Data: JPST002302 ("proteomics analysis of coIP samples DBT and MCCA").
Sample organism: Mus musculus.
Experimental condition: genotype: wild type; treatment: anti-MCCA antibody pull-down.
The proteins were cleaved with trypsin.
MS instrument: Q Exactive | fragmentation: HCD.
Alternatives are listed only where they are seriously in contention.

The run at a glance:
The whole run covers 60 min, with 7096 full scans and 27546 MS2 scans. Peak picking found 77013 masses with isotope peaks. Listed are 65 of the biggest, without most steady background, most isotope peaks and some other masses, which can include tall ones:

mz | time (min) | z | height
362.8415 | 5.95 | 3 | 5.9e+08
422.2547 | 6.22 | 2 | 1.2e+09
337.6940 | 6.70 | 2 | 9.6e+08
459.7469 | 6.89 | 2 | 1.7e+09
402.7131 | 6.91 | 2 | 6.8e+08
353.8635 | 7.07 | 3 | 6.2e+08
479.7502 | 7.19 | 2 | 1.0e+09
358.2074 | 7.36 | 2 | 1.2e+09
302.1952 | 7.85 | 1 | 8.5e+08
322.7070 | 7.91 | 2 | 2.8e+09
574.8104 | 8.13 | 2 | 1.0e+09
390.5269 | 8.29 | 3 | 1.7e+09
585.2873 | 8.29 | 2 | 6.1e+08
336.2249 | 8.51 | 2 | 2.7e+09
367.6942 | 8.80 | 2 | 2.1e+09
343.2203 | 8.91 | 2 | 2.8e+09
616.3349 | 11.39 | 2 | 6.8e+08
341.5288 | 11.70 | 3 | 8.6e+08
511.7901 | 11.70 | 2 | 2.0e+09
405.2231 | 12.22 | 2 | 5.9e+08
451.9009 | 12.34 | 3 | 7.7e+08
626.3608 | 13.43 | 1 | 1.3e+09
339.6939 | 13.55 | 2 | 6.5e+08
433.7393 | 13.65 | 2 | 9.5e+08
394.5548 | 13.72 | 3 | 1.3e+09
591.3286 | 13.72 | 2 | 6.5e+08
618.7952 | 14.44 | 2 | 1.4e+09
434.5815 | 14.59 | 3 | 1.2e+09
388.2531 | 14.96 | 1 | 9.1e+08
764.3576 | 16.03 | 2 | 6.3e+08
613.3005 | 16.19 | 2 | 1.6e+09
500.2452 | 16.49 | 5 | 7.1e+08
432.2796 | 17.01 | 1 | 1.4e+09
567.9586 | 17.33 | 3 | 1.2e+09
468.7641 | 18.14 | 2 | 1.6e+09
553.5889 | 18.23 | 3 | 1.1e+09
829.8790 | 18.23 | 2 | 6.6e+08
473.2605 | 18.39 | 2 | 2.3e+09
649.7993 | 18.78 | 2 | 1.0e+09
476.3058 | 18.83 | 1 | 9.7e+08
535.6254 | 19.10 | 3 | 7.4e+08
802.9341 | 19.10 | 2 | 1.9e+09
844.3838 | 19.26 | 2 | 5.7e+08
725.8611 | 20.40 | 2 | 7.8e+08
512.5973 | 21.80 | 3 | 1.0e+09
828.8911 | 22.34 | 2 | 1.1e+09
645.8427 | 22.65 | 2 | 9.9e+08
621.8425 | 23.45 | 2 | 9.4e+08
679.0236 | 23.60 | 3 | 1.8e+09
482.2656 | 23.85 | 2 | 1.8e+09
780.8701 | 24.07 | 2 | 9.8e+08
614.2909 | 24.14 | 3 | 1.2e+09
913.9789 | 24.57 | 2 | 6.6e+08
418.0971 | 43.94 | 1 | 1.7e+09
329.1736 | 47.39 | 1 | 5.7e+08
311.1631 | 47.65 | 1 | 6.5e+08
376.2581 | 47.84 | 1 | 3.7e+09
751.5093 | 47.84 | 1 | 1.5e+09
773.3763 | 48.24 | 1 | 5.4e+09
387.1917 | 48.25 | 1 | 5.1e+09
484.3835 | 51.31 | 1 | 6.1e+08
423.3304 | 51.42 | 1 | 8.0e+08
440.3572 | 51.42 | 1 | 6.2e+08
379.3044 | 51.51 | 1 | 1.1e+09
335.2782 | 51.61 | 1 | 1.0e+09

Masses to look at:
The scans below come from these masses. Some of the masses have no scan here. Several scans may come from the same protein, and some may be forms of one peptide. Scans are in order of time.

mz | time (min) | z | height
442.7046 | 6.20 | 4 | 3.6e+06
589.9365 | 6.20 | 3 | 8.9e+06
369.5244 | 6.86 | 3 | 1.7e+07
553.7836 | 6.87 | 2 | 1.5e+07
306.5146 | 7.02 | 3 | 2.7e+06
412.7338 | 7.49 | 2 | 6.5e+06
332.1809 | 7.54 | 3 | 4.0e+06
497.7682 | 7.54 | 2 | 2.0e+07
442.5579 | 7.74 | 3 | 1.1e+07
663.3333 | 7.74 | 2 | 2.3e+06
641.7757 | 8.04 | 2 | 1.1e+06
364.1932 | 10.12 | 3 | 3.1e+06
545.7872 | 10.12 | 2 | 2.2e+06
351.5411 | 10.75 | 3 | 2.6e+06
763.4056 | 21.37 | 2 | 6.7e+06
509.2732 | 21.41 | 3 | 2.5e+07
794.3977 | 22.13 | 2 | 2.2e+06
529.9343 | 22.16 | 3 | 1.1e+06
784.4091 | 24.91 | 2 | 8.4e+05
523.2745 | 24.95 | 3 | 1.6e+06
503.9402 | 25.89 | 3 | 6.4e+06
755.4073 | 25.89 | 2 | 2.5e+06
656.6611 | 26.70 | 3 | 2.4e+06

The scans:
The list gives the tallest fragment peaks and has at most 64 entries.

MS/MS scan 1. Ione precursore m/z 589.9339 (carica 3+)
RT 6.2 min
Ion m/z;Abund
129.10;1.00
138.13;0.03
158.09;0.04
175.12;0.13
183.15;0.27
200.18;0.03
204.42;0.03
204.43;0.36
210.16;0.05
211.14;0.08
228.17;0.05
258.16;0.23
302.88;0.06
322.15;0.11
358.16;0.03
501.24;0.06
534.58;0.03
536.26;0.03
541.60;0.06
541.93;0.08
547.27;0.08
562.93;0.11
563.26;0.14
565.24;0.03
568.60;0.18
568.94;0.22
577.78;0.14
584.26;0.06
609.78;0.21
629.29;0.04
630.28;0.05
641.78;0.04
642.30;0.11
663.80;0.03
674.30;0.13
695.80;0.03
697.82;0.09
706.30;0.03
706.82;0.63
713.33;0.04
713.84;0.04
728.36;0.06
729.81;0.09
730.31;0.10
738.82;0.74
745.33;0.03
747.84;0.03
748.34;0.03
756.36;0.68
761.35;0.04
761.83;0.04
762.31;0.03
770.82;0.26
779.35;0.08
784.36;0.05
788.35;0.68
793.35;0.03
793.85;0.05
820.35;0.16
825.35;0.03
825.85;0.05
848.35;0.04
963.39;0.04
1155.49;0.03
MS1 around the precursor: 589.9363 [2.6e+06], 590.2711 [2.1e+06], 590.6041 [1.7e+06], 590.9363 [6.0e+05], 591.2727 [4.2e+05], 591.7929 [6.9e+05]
Candidate peptides:
#1 KVEEVRDAM(ox)ENEM(ox)R, probable, 90%
Protein: MICOS complex subunit Mic60 (Immt, Q8CAQ8)
Peaks accounted for: 175.12 -> y1, 322.15 -> y2, 565.24 -> y4, 641.78 -> y10 2+, 706.30 -> y11 2+, 770.82 -> y12 2+, 820.35 -> y13 2+, 228.17 -> b2, 158.09 -> y1-NH3, 258.16 -> y2-CH4SO, 501.24 -> y4-CH4SO, 630.28 -> y5-CH4SO, 848.35 -> y7-CH4SO, 963.39 -> y8-CH4SO, 609.78 -> y10-CH4SO 2+, 674.30 -> y11-CH4SO 2+, 738.82 -> y12-CH4SO 2+, 762.31 -> y12-NH3 2+, 788.35 -> y13-CH4SO 2+, 210.16 -> b2-H2O, 211.14 -> b2-NH3, 200.18 -> a2, 568.60 -> precursor-CH4SO 3+, 584.26 -> precursor-NH3 3+, 358.16 -> internal VEE, 568.94 -> precursor-CH4SO 3+ isotope

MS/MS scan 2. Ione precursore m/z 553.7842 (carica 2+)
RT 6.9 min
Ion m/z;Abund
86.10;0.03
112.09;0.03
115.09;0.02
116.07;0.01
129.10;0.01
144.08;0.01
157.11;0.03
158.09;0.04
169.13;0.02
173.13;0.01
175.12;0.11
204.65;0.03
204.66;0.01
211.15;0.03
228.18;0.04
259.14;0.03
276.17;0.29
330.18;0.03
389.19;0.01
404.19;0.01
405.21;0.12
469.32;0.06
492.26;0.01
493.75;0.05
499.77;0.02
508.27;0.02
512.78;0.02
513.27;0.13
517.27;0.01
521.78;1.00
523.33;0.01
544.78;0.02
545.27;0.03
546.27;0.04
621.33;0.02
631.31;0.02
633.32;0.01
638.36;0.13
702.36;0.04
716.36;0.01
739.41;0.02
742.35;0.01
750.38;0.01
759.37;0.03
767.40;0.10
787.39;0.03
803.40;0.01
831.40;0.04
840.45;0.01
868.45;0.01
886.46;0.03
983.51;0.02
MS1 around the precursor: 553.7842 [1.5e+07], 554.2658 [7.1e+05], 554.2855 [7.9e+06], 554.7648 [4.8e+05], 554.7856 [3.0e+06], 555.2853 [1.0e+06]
Candidate peptides:
#1 RVAM(ox)IDETR, secure, 99%
Protein: MICOS complex subunit Mic60 (Immt, Q8CAQ8)
Peaks accounted for: 175.12 -> y1, 276.17 -> y2, 405.21 -> y3, 633.32 -> y5, 702.36 -> b6, 831.40 -> b7, 157.11 -> y1-H2O, 158.09 -> y1-NH3, 259.14 -> y2-NH3, 716.36 -> y6-CH4SO, 787.39 -> y7-CH4SO, 886.46 -> y8-CH4SO, 523.33 -> b5-CH4SO, 638.36 -> b6-CH4SO, 767.40 -> b7-CH4SO, 868.45 -> b8-CH4SO, 228.18 -> a2, 803.40 -> a7, 521.78 -> precursor-CH4SO 2+, 544.78 -> precursor-H2O 2+, 545.27 -> precursor-NH3 2+, 86.10 -> immonium L/I, 112.09 -> immonium R-NH3
Apparently also in the isolation window: VTM(ox)QNLNDR (2+), giving 404.19 -> y3, 517.27 -> y4, 631.31 -> y5, 759.37 -> y6

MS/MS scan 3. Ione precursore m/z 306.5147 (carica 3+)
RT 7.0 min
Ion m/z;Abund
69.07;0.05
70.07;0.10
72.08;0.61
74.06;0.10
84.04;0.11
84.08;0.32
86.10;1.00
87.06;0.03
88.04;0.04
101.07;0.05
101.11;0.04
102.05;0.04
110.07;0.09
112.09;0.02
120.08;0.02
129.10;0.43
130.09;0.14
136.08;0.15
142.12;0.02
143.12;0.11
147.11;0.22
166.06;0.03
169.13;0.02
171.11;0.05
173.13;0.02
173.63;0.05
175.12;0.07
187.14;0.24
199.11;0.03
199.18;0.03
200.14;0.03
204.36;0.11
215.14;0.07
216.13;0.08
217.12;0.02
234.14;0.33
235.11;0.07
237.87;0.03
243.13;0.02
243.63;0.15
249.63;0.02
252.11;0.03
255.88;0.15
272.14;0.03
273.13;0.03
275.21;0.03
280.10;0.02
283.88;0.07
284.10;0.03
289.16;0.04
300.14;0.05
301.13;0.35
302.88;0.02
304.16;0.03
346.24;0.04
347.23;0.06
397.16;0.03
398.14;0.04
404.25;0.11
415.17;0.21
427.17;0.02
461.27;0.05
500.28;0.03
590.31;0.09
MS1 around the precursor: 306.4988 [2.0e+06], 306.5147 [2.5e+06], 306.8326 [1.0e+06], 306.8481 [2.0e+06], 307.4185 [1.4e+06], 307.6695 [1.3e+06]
Candidate peptides:
#1 TIIEDAKK, secure, 99%
Protein: MICOS complex subunit Mic60 (Immt, Q8CAQ8)
Peaks accounted for: 147.11 -> y1, 74.06 -> y1 2+, 275.21 -> y2, 346.24 -> y3, 173.63 -> y3 2+, 461.27 -> y4, 590.31 -> y5, 215.14 -> b2, 129.10 -> y1-H2O, 130.09 -> y1-NH3, 187.14 -> a2, 84.04 -> immonium E-H2O, 84.08 -> immonium K-NH3, 86.10 -> immonium L/I, 88.04 -> immonium D, 101.11 -> immonium K, 102.05 -> immonium E

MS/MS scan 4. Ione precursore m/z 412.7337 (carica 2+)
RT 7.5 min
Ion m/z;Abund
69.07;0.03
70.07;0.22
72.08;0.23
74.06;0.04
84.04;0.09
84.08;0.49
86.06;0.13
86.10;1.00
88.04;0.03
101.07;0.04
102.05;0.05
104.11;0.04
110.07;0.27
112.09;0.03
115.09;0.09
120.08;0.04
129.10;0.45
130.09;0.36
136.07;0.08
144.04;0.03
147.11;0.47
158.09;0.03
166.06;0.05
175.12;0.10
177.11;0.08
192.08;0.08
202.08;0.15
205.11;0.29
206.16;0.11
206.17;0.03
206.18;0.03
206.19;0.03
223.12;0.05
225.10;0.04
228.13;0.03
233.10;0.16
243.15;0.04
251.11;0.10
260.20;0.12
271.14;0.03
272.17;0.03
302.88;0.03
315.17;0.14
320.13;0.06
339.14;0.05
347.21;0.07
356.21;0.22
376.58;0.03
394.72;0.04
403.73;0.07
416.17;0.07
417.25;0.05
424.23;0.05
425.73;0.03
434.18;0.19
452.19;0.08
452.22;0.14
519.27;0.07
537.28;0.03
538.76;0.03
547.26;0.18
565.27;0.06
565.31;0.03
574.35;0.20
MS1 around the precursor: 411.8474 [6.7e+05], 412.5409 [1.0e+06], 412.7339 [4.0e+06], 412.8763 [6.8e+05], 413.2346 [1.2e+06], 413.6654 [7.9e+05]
Candidate peptides:
#1 (ac)-AHSNILK, probable, 90%
Protein: MICOS complex subunit Mic60 (Immt, Q8CAQ8)
Peaks accounted for: 147.11 -> y1, 260.20 -> y2, 574.35 -> y5, 356.21 -> y6 2+, 251.11 -> b2, 452.19 -> b4, 565.27 -> b5, 129.10 -> y1-H2O, 130.09 -> y1-NH3, 347.21 -> y6-H2O 2+, 233.10 -> b2-H2O, 320.13 -> b3-H2O, 434.18 -> b4-H2O, 547.26 -> b5-H2O, 86.06 -> a1, 223.12 -> a2, 537.28 -> a5, 403.73 -> precursor-H2O 2+, 202.08 -> internal SN, 225.10 -> internal HS, 228.13 -> internal NI, 315.17 -> internal SNI, 339.14 -> internal HSN, 452.22 -> internal HSNI, 84.08 -> immonium K-NH3, 86.10 -> immonium L/I, 110.07 -> immonium H

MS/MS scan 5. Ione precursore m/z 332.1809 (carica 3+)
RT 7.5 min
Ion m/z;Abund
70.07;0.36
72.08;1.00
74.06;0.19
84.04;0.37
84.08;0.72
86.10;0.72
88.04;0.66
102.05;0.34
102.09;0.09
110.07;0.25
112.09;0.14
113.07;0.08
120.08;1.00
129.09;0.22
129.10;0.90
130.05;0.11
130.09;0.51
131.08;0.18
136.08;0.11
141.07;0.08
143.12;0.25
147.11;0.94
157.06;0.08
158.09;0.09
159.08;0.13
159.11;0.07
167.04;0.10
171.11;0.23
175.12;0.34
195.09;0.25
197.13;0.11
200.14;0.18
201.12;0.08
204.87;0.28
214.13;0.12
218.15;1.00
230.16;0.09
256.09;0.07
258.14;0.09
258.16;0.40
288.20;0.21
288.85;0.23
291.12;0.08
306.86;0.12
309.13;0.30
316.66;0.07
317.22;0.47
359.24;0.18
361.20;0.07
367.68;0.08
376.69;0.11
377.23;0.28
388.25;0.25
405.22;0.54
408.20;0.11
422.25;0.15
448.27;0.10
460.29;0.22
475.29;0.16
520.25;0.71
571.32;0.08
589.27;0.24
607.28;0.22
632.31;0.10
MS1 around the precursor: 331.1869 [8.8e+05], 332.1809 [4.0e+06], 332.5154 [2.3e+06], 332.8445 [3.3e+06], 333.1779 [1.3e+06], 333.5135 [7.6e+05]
Candidate peptides:
#1 RTFDSAVAK, secure, 99%
Protein: MICOS complex subunit Mic60 (Immt, Q8CAQ8)
Peaks accounted for: 147.11 -> y1, 74.06 -> y1 2+, 218.15 -> y2, 317.22 -> y3, 159.11 -> y3 2+, 388.25 -> y4, 475.29 -> y5, 258.16 -> b2, 405.22 -> b3, 520.25 -> b4, 607.28 -> b5, 129.10 -> y1-H2O, 130.09 -> y1-NH3, 200.14 -> y2-H2O, 201.12 -> y2-NH3, 589.27 -> b5-H2O, 230.16 -> a2, 377.23 -> a3, 131.08 -> internal SA-CO, 141.07 -> internal SA-H2O, 143.12 -> internal AV-CO, 159.08 -> internal SA, 171.11 -> internal AV, 258.14 -> internal SAV, 72.08 -> immonium V, 84.08 -> immonium K-NH3, 88.04 -> immonium D, 112.09 -> immonium R-NH3, 120.08 -> immonium F

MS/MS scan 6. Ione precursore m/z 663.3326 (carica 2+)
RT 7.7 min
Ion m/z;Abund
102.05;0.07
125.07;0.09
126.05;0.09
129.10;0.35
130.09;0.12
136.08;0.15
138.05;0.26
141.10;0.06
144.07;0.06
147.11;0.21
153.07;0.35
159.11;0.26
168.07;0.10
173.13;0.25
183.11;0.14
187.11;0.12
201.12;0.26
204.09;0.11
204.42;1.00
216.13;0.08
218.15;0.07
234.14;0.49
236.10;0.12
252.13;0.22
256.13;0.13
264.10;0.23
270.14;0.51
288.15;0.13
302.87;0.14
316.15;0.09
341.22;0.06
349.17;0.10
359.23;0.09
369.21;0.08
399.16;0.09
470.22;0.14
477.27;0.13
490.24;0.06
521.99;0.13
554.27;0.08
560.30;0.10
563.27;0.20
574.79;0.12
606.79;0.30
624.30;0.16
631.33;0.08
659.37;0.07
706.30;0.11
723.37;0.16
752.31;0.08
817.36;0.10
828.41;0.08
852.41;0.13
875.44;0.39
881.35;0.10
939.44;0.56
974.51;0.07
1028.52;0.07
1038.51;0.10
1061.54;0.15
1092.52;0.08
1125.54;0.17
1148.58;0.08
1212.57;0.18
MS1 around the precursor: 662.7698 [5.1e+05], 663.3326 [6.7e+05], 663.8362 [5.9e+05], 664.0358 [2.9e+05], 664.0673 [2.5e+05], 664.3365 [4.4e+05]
Candidate peptides:
#1 ISSVSEVM(ox)KDSK, secure, 99%
Protein: MICOS complex subunit Mic60 (Immt, Q8CAQ8)
Peaks accounted for: 147.11 -> y1, 234.14 -> y2, 349.17 -> y3, 477.27 -> y4, 624.30 -> y5, 723.37 -> y6, 852.41 -> y7, 939.44 -> y8, 470.22 -> y8 2+, 1038.51 -> y9, 1125.54 -> y10, 563.27 -> y10 2+, 1212.57 -> y11, 606.79 -> y11 2+, 201.12 -> b2, 288.15 -> b3, 1092.52 -> b10, 129.10 -> y1-H2O, 130.09 -> y1-NH3, 216.13 -> y2-H2O, 560.30 -> y5-CH4SO, 659.37 -> y6-CH4SO, 875.44 -> y8-CH4SO, 974.51 -> y9-CH4SO, 1061.54 -> y10-CH4SO, 554.27 -> y10-H2O 2+, 1148.58 -> y11-CH4SO, 574.79 -> y11-CH4SO 2+, 183.11 -> b2-H2O, 270.14 -> b3-H2O, 369.21 -> b4-H2O, 1028.52 -> b10-CH4SO, 173.13 -> a2, 631.33 -> precursor-CH4SO 2+, 159.11 -> internal SV-CO, 187.11 -> internal SV, 316.15 -> internal VSE, 102.05 -> immonium E

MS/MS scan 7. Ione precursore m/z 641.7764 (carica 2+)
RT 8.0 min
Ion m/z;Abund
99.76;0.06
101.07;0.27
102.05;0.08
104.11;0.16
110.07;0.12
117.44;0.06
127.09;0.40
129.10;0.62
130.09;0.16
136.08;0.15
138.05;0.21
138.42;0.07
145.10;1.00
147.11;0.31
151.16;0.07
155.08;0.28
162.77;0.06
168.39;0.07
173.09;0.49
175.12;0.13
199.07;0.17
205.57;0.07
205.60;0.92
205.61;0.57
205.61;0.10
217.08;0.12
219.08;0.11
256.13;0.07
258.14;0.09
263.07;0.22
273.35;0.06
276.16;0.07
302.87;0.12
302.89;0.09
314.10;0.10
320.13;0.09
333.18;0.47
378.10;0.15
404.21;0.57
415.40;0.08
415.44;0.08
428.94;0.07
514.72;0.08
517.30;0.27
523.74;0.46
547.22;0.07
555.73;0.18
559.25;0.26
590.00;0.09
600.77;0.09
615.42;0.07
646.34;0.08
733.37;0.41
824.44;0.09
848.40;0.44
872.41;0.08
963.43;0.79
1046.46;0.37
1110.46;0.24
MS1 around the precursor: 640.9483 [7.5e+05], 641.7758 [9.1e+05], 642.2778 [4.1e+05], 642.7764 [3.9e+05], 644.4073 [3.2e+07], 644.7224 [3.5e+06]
Candidate peptides:
#1 TAM(ox)DN(deam)SEIAGEK, secure, 99%
Protein: MICOS complex subunit Mic60 (Immt, Q8CAQ8)
Peaks accounted for: 147.11 -> y1, 276.16 -> y2, 333.18 -> y3, 404.21 -> y4, 517.30 -> y5, 646.34 -> y6, 733.37 -> y7, 848.40 -> y8, 963.43 -> y9, 1110.46 -> y10, 555.73 -> y10 2+, 173.09 -> b2, 320.13 -> b3, 129.10 -> y1-H2O, 130.09 -> y1-NH3, 258.14 -> y2-H2O, 1046.46 -> y10-CH4SO, 523.74 -> y10-CH4SO 2+, 547.22 -> y10-NH3 2+, 155.08 -> b2-H2O, 256.13 -> b3-CH4SO, 145.10 -> a2, 199.07 -> internal SE-H2O, 217.08 -> internal SE, 219.08 -> internal AM(ox), 263.07 -> internal M(ox)D, 378.10 -> internal M(ox)DN(deam), 102.05 -> immonium E

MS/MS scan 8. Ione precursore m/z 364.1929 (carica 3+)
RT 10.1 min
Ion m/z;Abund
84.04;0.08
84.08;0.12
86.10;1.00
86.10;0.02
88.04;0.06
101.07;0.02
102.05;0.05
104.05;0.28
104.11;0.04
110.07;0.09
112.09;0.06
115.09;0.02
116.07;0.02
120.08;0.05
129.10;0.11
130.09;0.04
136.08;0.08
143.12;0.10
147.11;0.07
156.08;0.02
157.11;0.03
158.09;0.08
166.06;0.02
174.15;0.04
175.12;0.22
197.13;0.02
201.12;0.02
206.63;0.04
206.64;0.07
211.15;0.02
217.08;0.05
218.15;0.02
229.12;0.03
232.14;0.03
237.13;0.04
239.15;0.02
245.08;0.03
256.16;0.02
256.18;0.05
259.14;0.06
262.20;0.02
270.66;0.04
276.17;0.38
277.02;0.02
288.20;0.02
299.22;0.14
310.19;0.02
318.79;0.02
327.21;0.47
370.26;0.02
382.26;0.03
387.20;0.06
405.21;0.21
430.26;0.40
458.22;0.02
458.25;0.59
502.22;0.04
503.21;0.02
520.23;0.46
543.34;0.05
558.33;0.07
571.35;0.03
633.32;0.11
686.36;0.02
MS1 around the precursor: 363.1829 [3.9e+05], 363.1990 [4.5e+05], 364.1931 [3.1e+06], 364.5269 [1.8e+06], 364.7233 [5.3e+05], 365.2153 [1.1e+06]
Relative to scan 2, the neutral mass is about 16.00 Da lighter. Shared peaks include scan 2's y1, y2, y3 and y5. Moved by the same mass: scan 2's b6 to 686.36.
Candidate peptides:
#1 RVAMIDETR, secure, 99%
Protein: MICOS complex subunit Mic60 (Immt, Q8CAQ8)
Peaks accounted for: 175.12 -> y1, 276.17 -> y2, 405.21 -> y3, 520.23 -> y4, 633.32 -> y5, 256.18 -> b2, 327.21 -> b3, 458.25 -> b4, 686.36 -> b6, 157.11 -> y1-H2O, 158.09 -> y1-NH3, 259.14 -> y2-NH3, 387.20 -> y3-H2O, 502.22 -> y4-H2O, 503.21 -> y4-NH3, 239.15 -> b2-NH3, 120.08 -> b2-NH3 2+, 310.19 -> b3-NH3, 299.22 -> a3, 430.26 -> a4, 201.12 -> internal ID-CO, 217.08 -> internal DE-CO, 229.12 -> internal ID, 245.08 -> internal DE, 84.04 -> immonium E-H2O, 86.10 -> immonium L/I, 88.04 -> immonium D, 102.05 -> immonium E, 104.05 -> immonium M, 112.09 -> immonium R-NH3

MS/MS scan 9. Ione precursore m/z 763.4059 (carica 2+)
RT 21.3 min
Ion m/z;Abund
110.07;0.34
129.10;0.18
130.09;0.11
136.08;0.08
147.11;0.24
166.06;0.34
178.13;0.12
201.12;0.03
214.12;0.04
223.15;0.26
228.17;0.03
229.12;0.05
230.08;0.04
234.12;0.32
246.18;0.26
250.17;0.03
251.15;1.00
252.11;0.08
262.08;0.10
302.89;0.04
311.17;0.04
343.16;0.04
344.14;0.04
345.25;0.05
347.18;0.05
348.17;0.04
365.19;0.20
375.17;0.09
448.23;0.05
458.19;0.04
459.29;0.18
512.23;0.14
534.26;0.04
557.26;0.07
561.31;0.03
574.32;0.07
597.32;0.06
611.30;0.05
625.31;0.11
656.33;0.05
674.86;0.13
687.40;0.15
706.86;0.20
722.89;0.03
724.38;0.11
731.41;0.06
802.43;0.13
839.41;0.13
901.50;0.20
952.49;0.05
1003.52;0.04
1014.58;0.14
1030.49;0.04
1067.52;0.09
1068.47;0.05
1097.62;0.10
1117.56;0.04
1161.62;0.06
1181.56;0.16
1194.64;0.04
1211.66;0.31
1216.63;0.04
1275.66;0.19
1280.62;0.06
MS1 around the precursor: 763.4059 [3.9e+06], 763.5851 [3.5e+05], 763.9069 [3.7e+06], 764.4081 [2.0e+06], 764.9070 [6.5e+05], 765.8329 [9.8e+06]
Candidate peptides:
#1 LHNM(ox)IVDLDNVVK, secure, 99%
Protein: MICOS complex subunit Mic60 (Immt, Q8CAQ8)
Peaks accounted for: 147.11 -> y1, 246.18 -> y2, 345.25 -> y3, 459.29 -> y4, 574.32 -> y5, 687.40 -> y6, 802.43 -> y7, 901.50 -> y8, 1014.58 -> y9, 1161.62 -> y10, 1275.66 -> y11, 706.86 -> y12 2+, 251.15 -> b2, 365.19 -> b3, 512.23 -> b4, 625.31 -> b5, 724.38 -> b6, 839.41 -> b7, 952.49 -> b8, 1067.52 -> b9, 534.26 -> b9 2+, 1181.56 -> b10, 1280.62 -> b11, 129.10 -> y1-H2O, 130.09 -> y1-NH3, 228.17 -> y2-H2O, 1097.62 -> y10-CH4SO, 1211.66 -> y11-CH4SO, 674.86 -> y12-CH4SO 2+, 347.18 -> b3-H2O, 348.17 -> b3-NH3, 448.23 -> b4-CH4SO, 561.31 -> b5-CH4SO, 1003.52 -> b9-CH4SO, 1117.56 -> b10-CH4SO, 1216.63 -> b11-CH4SO, 223.15 -> a2, 597.32 -> a5, 731.41 -> precursor-CH4SO 2+, 201.12 -> internal DL-CO, 214.12 -> internal NV, 229.12 -> internal DL, 230.08 -> internal DN, 252.11 -> internal HN, 262.08 -> internal NM(ox), 343.16 -> internal LDN, 344.14 -> internal DLD, 375.17 -> internal NM(ox)I, 458.19 -> internal DLDN, 110.07 -> immonium H

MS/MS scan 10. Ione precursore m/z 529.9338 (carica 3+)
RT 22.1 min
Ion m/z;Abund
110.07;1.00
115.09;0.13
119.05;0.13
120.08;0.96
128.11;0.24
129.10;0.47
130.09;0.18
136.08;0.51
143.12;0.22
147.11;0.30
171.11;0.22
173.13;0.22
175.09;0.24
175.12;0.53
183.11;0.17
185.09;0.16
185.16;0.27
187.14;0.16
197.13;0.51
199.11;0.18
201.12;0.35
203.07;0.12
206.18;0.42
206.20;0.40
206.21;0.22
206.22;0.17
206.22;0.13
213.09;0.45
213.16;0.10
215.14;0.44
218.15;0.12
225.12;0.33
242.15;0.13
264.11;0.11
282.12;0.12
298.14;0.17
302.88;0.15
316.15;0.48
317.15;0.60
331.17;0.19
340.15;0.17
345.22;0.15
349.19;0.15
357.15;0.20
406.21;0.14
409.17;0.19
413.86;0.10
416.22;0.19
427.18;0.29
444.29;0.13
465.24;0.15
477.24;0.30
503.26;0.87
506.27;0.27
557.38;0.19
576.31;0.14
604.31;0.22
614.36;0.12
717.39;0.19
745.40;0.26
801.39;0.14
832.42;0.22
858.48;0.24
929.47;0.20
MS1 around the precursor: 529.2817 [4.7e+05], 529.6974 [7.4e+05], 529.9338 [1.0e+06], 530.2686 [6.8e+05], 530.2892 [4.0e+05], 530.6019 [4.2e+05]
Candidate peptides:
#1 ELDSITPDITPGW(ox)K, probable, 90%
Protein: MICOS complex subunit Mic60 (Immt, Q8CAQ8)
Peaks accounted for: 147.11 -> y1, 349.19 -> y2, 406.21 -> y3, 503.26 -> y4, 604.31 -> y5, 717.39 -> y6, 832.42 -> y7, 929.47 -> y8, 465.24 -> y8 2+, 129.10 -> y1-H2O, 130.09 -> y1-NH3, 331.17 -> y2-H2O, 225.12 -> b2-H2O, 340.15 -> b3-H2O, 427.18 -> b4-H2O, 215.14 -> a2, 298.14 -> internal LDS-H2O, 316.15 -> internal LDS, 357.15 -> internal PGW(ox)

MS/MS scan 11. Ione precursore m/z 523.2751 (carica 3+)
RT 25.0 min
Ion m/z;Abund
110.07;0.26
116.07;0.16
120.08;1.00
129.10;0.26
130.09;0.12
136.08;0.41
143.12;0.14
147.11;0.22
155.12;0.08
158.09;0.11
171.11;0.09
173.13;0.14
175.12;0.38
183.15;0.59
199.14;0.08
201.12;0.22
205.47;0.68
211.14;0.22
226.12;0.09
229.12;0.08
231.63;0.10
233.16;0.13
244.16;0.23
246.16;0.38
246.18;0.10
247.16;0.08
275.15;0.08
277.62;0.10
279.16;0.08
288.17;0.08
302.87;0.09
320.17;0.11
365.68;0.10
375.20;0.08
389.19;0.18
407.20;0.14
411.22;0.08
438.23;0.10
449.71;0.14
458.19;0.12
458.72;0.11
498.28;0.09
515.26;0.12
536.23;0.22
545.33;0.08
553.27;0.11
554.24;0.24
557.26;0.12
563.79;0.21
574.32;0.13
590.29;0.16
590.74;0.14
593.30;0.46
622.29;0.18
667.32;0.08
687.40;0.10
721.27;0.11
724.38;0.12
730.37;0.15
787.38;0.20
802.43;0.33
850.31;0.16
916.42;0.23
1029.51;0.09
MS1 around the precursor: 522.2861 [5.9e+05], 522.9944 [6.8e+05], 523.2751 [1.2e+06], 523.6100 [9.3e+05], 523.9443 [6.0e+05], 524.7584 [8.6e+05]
Against scan 9, the neutral mass is about 42.01 Da heavier. Shared peaks include that scan's y1, y2, y5, y6 and y7. Moved by the same mass: scan 9's b3 to 407.20, b4 to 554.24, b5 to 667.32.
Candidate peptides:
#1 (ac)-LHNM(ox)IVDLDNVVK, probable, 90%
Protein: MICOS complex subunit Mic60 (Immt, Q8CAQ8)
Peaks accounted for: 147.11 -> y1, 246.18 -> y2, 173.13 -> y3 2+, 574.32 -> y5, 687.40 -> y6, 802.43 -> y7, 407.20 -> b3, 554.24 -> b4, 277.62 -> b4 2+, 667.32 -> b5, 129.10 -> y1-H2O, 130.09 -> y1-NH3, 275.15 -> b2-H2O, 389.19 -> b3-H2O, 536.23 -> b4-H2O, 458.19 -> internal DLDN, 110.07 -> immonium H

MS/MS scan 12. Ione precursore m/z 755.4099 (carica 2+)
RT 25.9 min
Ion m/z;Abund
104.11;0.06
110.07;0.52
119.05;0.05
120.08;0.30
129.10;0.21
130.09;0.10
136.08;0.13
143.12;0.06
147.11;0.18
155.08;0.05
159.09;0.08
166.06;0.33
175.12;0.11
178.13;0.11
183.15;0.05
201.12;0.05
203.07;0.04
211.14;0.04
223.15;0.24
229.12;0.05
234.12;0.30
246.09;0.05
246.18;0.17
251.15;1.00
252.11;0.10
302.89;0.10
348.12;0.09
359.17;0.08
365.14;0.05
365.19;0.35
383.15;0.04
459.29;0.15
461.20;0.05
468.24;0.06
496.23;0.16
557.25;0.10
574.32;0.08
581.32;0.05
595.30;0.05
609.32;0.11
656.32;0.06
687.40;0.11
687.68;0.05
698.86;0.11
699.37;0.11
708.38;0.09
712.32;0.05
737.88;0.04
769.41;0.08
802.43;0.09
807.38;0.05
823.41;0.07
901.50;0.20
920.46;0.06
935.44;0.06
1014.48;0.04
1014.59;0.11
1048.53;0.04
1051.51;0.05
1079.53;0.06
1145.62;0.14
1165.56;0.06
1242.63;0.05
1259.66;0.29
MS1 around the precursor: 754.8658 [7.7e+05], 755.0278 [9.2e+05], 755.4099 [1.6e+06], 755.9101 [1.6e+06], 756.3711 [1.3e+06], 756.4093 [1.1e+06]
Compared with scan 9, this peptide measures about 15.99 Da lighter. The peaks in common include that scan's y1, y2, y4, y5, y6, y7, y8 and y9. Shifted by that mass: scan 9's b4 to 496.23, b5 to 609.32, b6 to 708.38, b7 to 823.41, b9 to 1051.51.
Candidate peptides:
#1 LHNMIVDLDNVVK, secure, 99%
Protein: MICOS complex subunit Mic60 (Immt, Q8CAQ8)
Peaks accounted for: 147.11 -> y1, 246.18 -> y2, 459.29 -> y4, 574.32 -> y5, 687.40 -> y6, 802.43 -> y7, 901.50 -> y8, 1014.59 -> y9, 1145.62 -> y10, 1259.66 -> y11, 698.86 -> y12 2+, 251.15 -> b2, 365.19 -> b3, 496.23 -> b4, 609.32 -> b5, 708.38 -> b6, 823.41 -> b7, 1051.51 -> b9, 1165.56 -> b10, 129.10 -> y1-H2O, 130.09 -> y1-NH3, 1242.63 -> y11-NH3, 223.15 -> a2, 468.24 -> a4, 581.32 -> a5, 201.12 -> internal DL-CO, 229.12 -> internal DL, 246.09 -> internal NM, 252.11 -> internal HN, 359.17 -> internal NMI, 383.15 -> internal HNM, 110.07 -> immonium H, 699.37 -> y12 2+ isotope

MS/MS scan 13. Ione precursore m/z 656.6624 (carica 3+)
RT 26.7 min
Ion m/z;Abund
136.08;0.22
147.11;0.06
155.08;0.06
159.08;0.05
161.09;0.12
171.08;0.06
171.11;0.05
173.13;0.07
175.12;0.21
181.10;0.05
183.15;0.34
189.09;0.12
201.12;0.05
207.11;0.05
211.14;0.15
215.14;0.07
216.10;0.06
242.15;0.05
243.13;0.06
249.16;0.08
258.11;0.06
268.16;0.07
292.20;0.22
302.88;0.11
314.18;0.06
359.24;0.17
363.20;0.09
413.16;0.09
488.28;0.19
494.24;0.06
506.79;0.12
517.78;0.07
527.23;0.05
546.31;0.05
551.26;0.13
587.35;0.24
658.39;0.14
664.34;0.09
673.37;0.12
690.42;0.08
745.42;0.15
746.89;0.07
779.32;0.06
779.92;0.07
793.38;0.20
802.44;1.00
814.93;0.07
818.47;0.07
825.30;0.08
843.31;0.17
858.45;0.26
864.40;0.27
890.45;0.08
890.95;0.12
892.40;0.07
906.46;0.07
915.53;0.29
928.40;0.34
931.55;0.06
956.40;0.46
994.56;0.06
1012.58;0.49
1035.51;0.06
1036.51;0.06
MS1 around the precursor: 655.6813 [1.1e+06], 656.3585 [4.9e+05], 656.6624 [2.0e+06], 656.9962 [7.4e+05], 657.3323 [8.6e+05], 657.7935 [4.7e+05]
Candidate peptides: none found

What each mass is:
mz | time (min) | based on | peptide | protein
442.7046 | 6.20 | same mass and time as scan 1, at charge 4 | KVEEVRDAM(ox)ENEM(ox)R | Immt
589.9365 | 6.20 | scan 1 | KVEEVRDAM(ox)ENEM(ox)R | Immt
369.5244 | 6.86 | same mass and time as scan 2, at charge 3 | RVAM(ox)IDETR | Immt
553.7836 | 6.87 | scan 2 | RVAM(ox)IDETR | Immt
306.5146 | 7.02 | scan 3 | TIIEDAKK | Immt
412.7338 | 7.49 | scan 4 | (ac)-AHSNILK | Immt
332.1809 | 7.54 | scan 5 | RTFDSAVAK | Immt
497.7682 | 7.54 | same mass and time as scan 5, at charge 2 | RTFDSAVAK | Immt
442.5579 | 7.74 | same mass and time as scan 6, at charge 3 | ISSVSEVM(ox)KDSK | Immt
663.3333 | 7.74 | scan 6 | ISSVSEVM(ox)KDSK | Immt
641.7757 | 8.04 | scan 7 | TAM(ox)DN(deam)SEIAGEK | Immt
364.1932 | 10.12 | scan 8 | RVAMIDETR | Immt
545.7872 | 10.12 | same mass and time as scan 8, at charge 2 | RVAMIDETR | Immt
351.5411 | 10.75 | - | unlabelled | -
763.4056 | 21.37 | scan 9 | LHNM(ox)IVDLDNVVK | Immt
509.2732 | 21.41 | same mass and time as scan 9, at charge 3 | LHNM(ox)IVDLDNVVK | Immt
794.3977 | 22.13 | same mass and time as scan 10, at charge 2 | ELDSITPDITPGW(ox)K | Immt
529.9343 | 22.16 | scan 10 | ELDSITPDITPGW(ox)K | Immt
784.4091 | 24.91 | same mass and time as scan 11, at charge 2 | (ac)-LHNM(ox)IVDLDNVVK | Immt
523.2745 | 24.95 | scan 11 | (ac)-LHNM(ox)IVDLDNVVK | Immt
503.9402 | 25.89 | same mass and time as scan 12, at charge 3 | LHNMIVDLDNVVK | Immt
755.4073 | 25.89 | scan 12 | LHNMIVDLDNVVK | Immt
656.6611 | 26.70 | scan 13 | unlabelled | -

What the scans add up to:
- Scans 1, 2, 3, 4, 5, 6, 7, 8, 9, 10, 11 and 12: 9 peptides of MICOS complex subunit Mic60 (Immt, Q8CAQ8). These scans cover residues 111-122, 250-268, 306-313, 330-342, 371-384, 442-450, 466-479 and 643-651 of its 757 residues.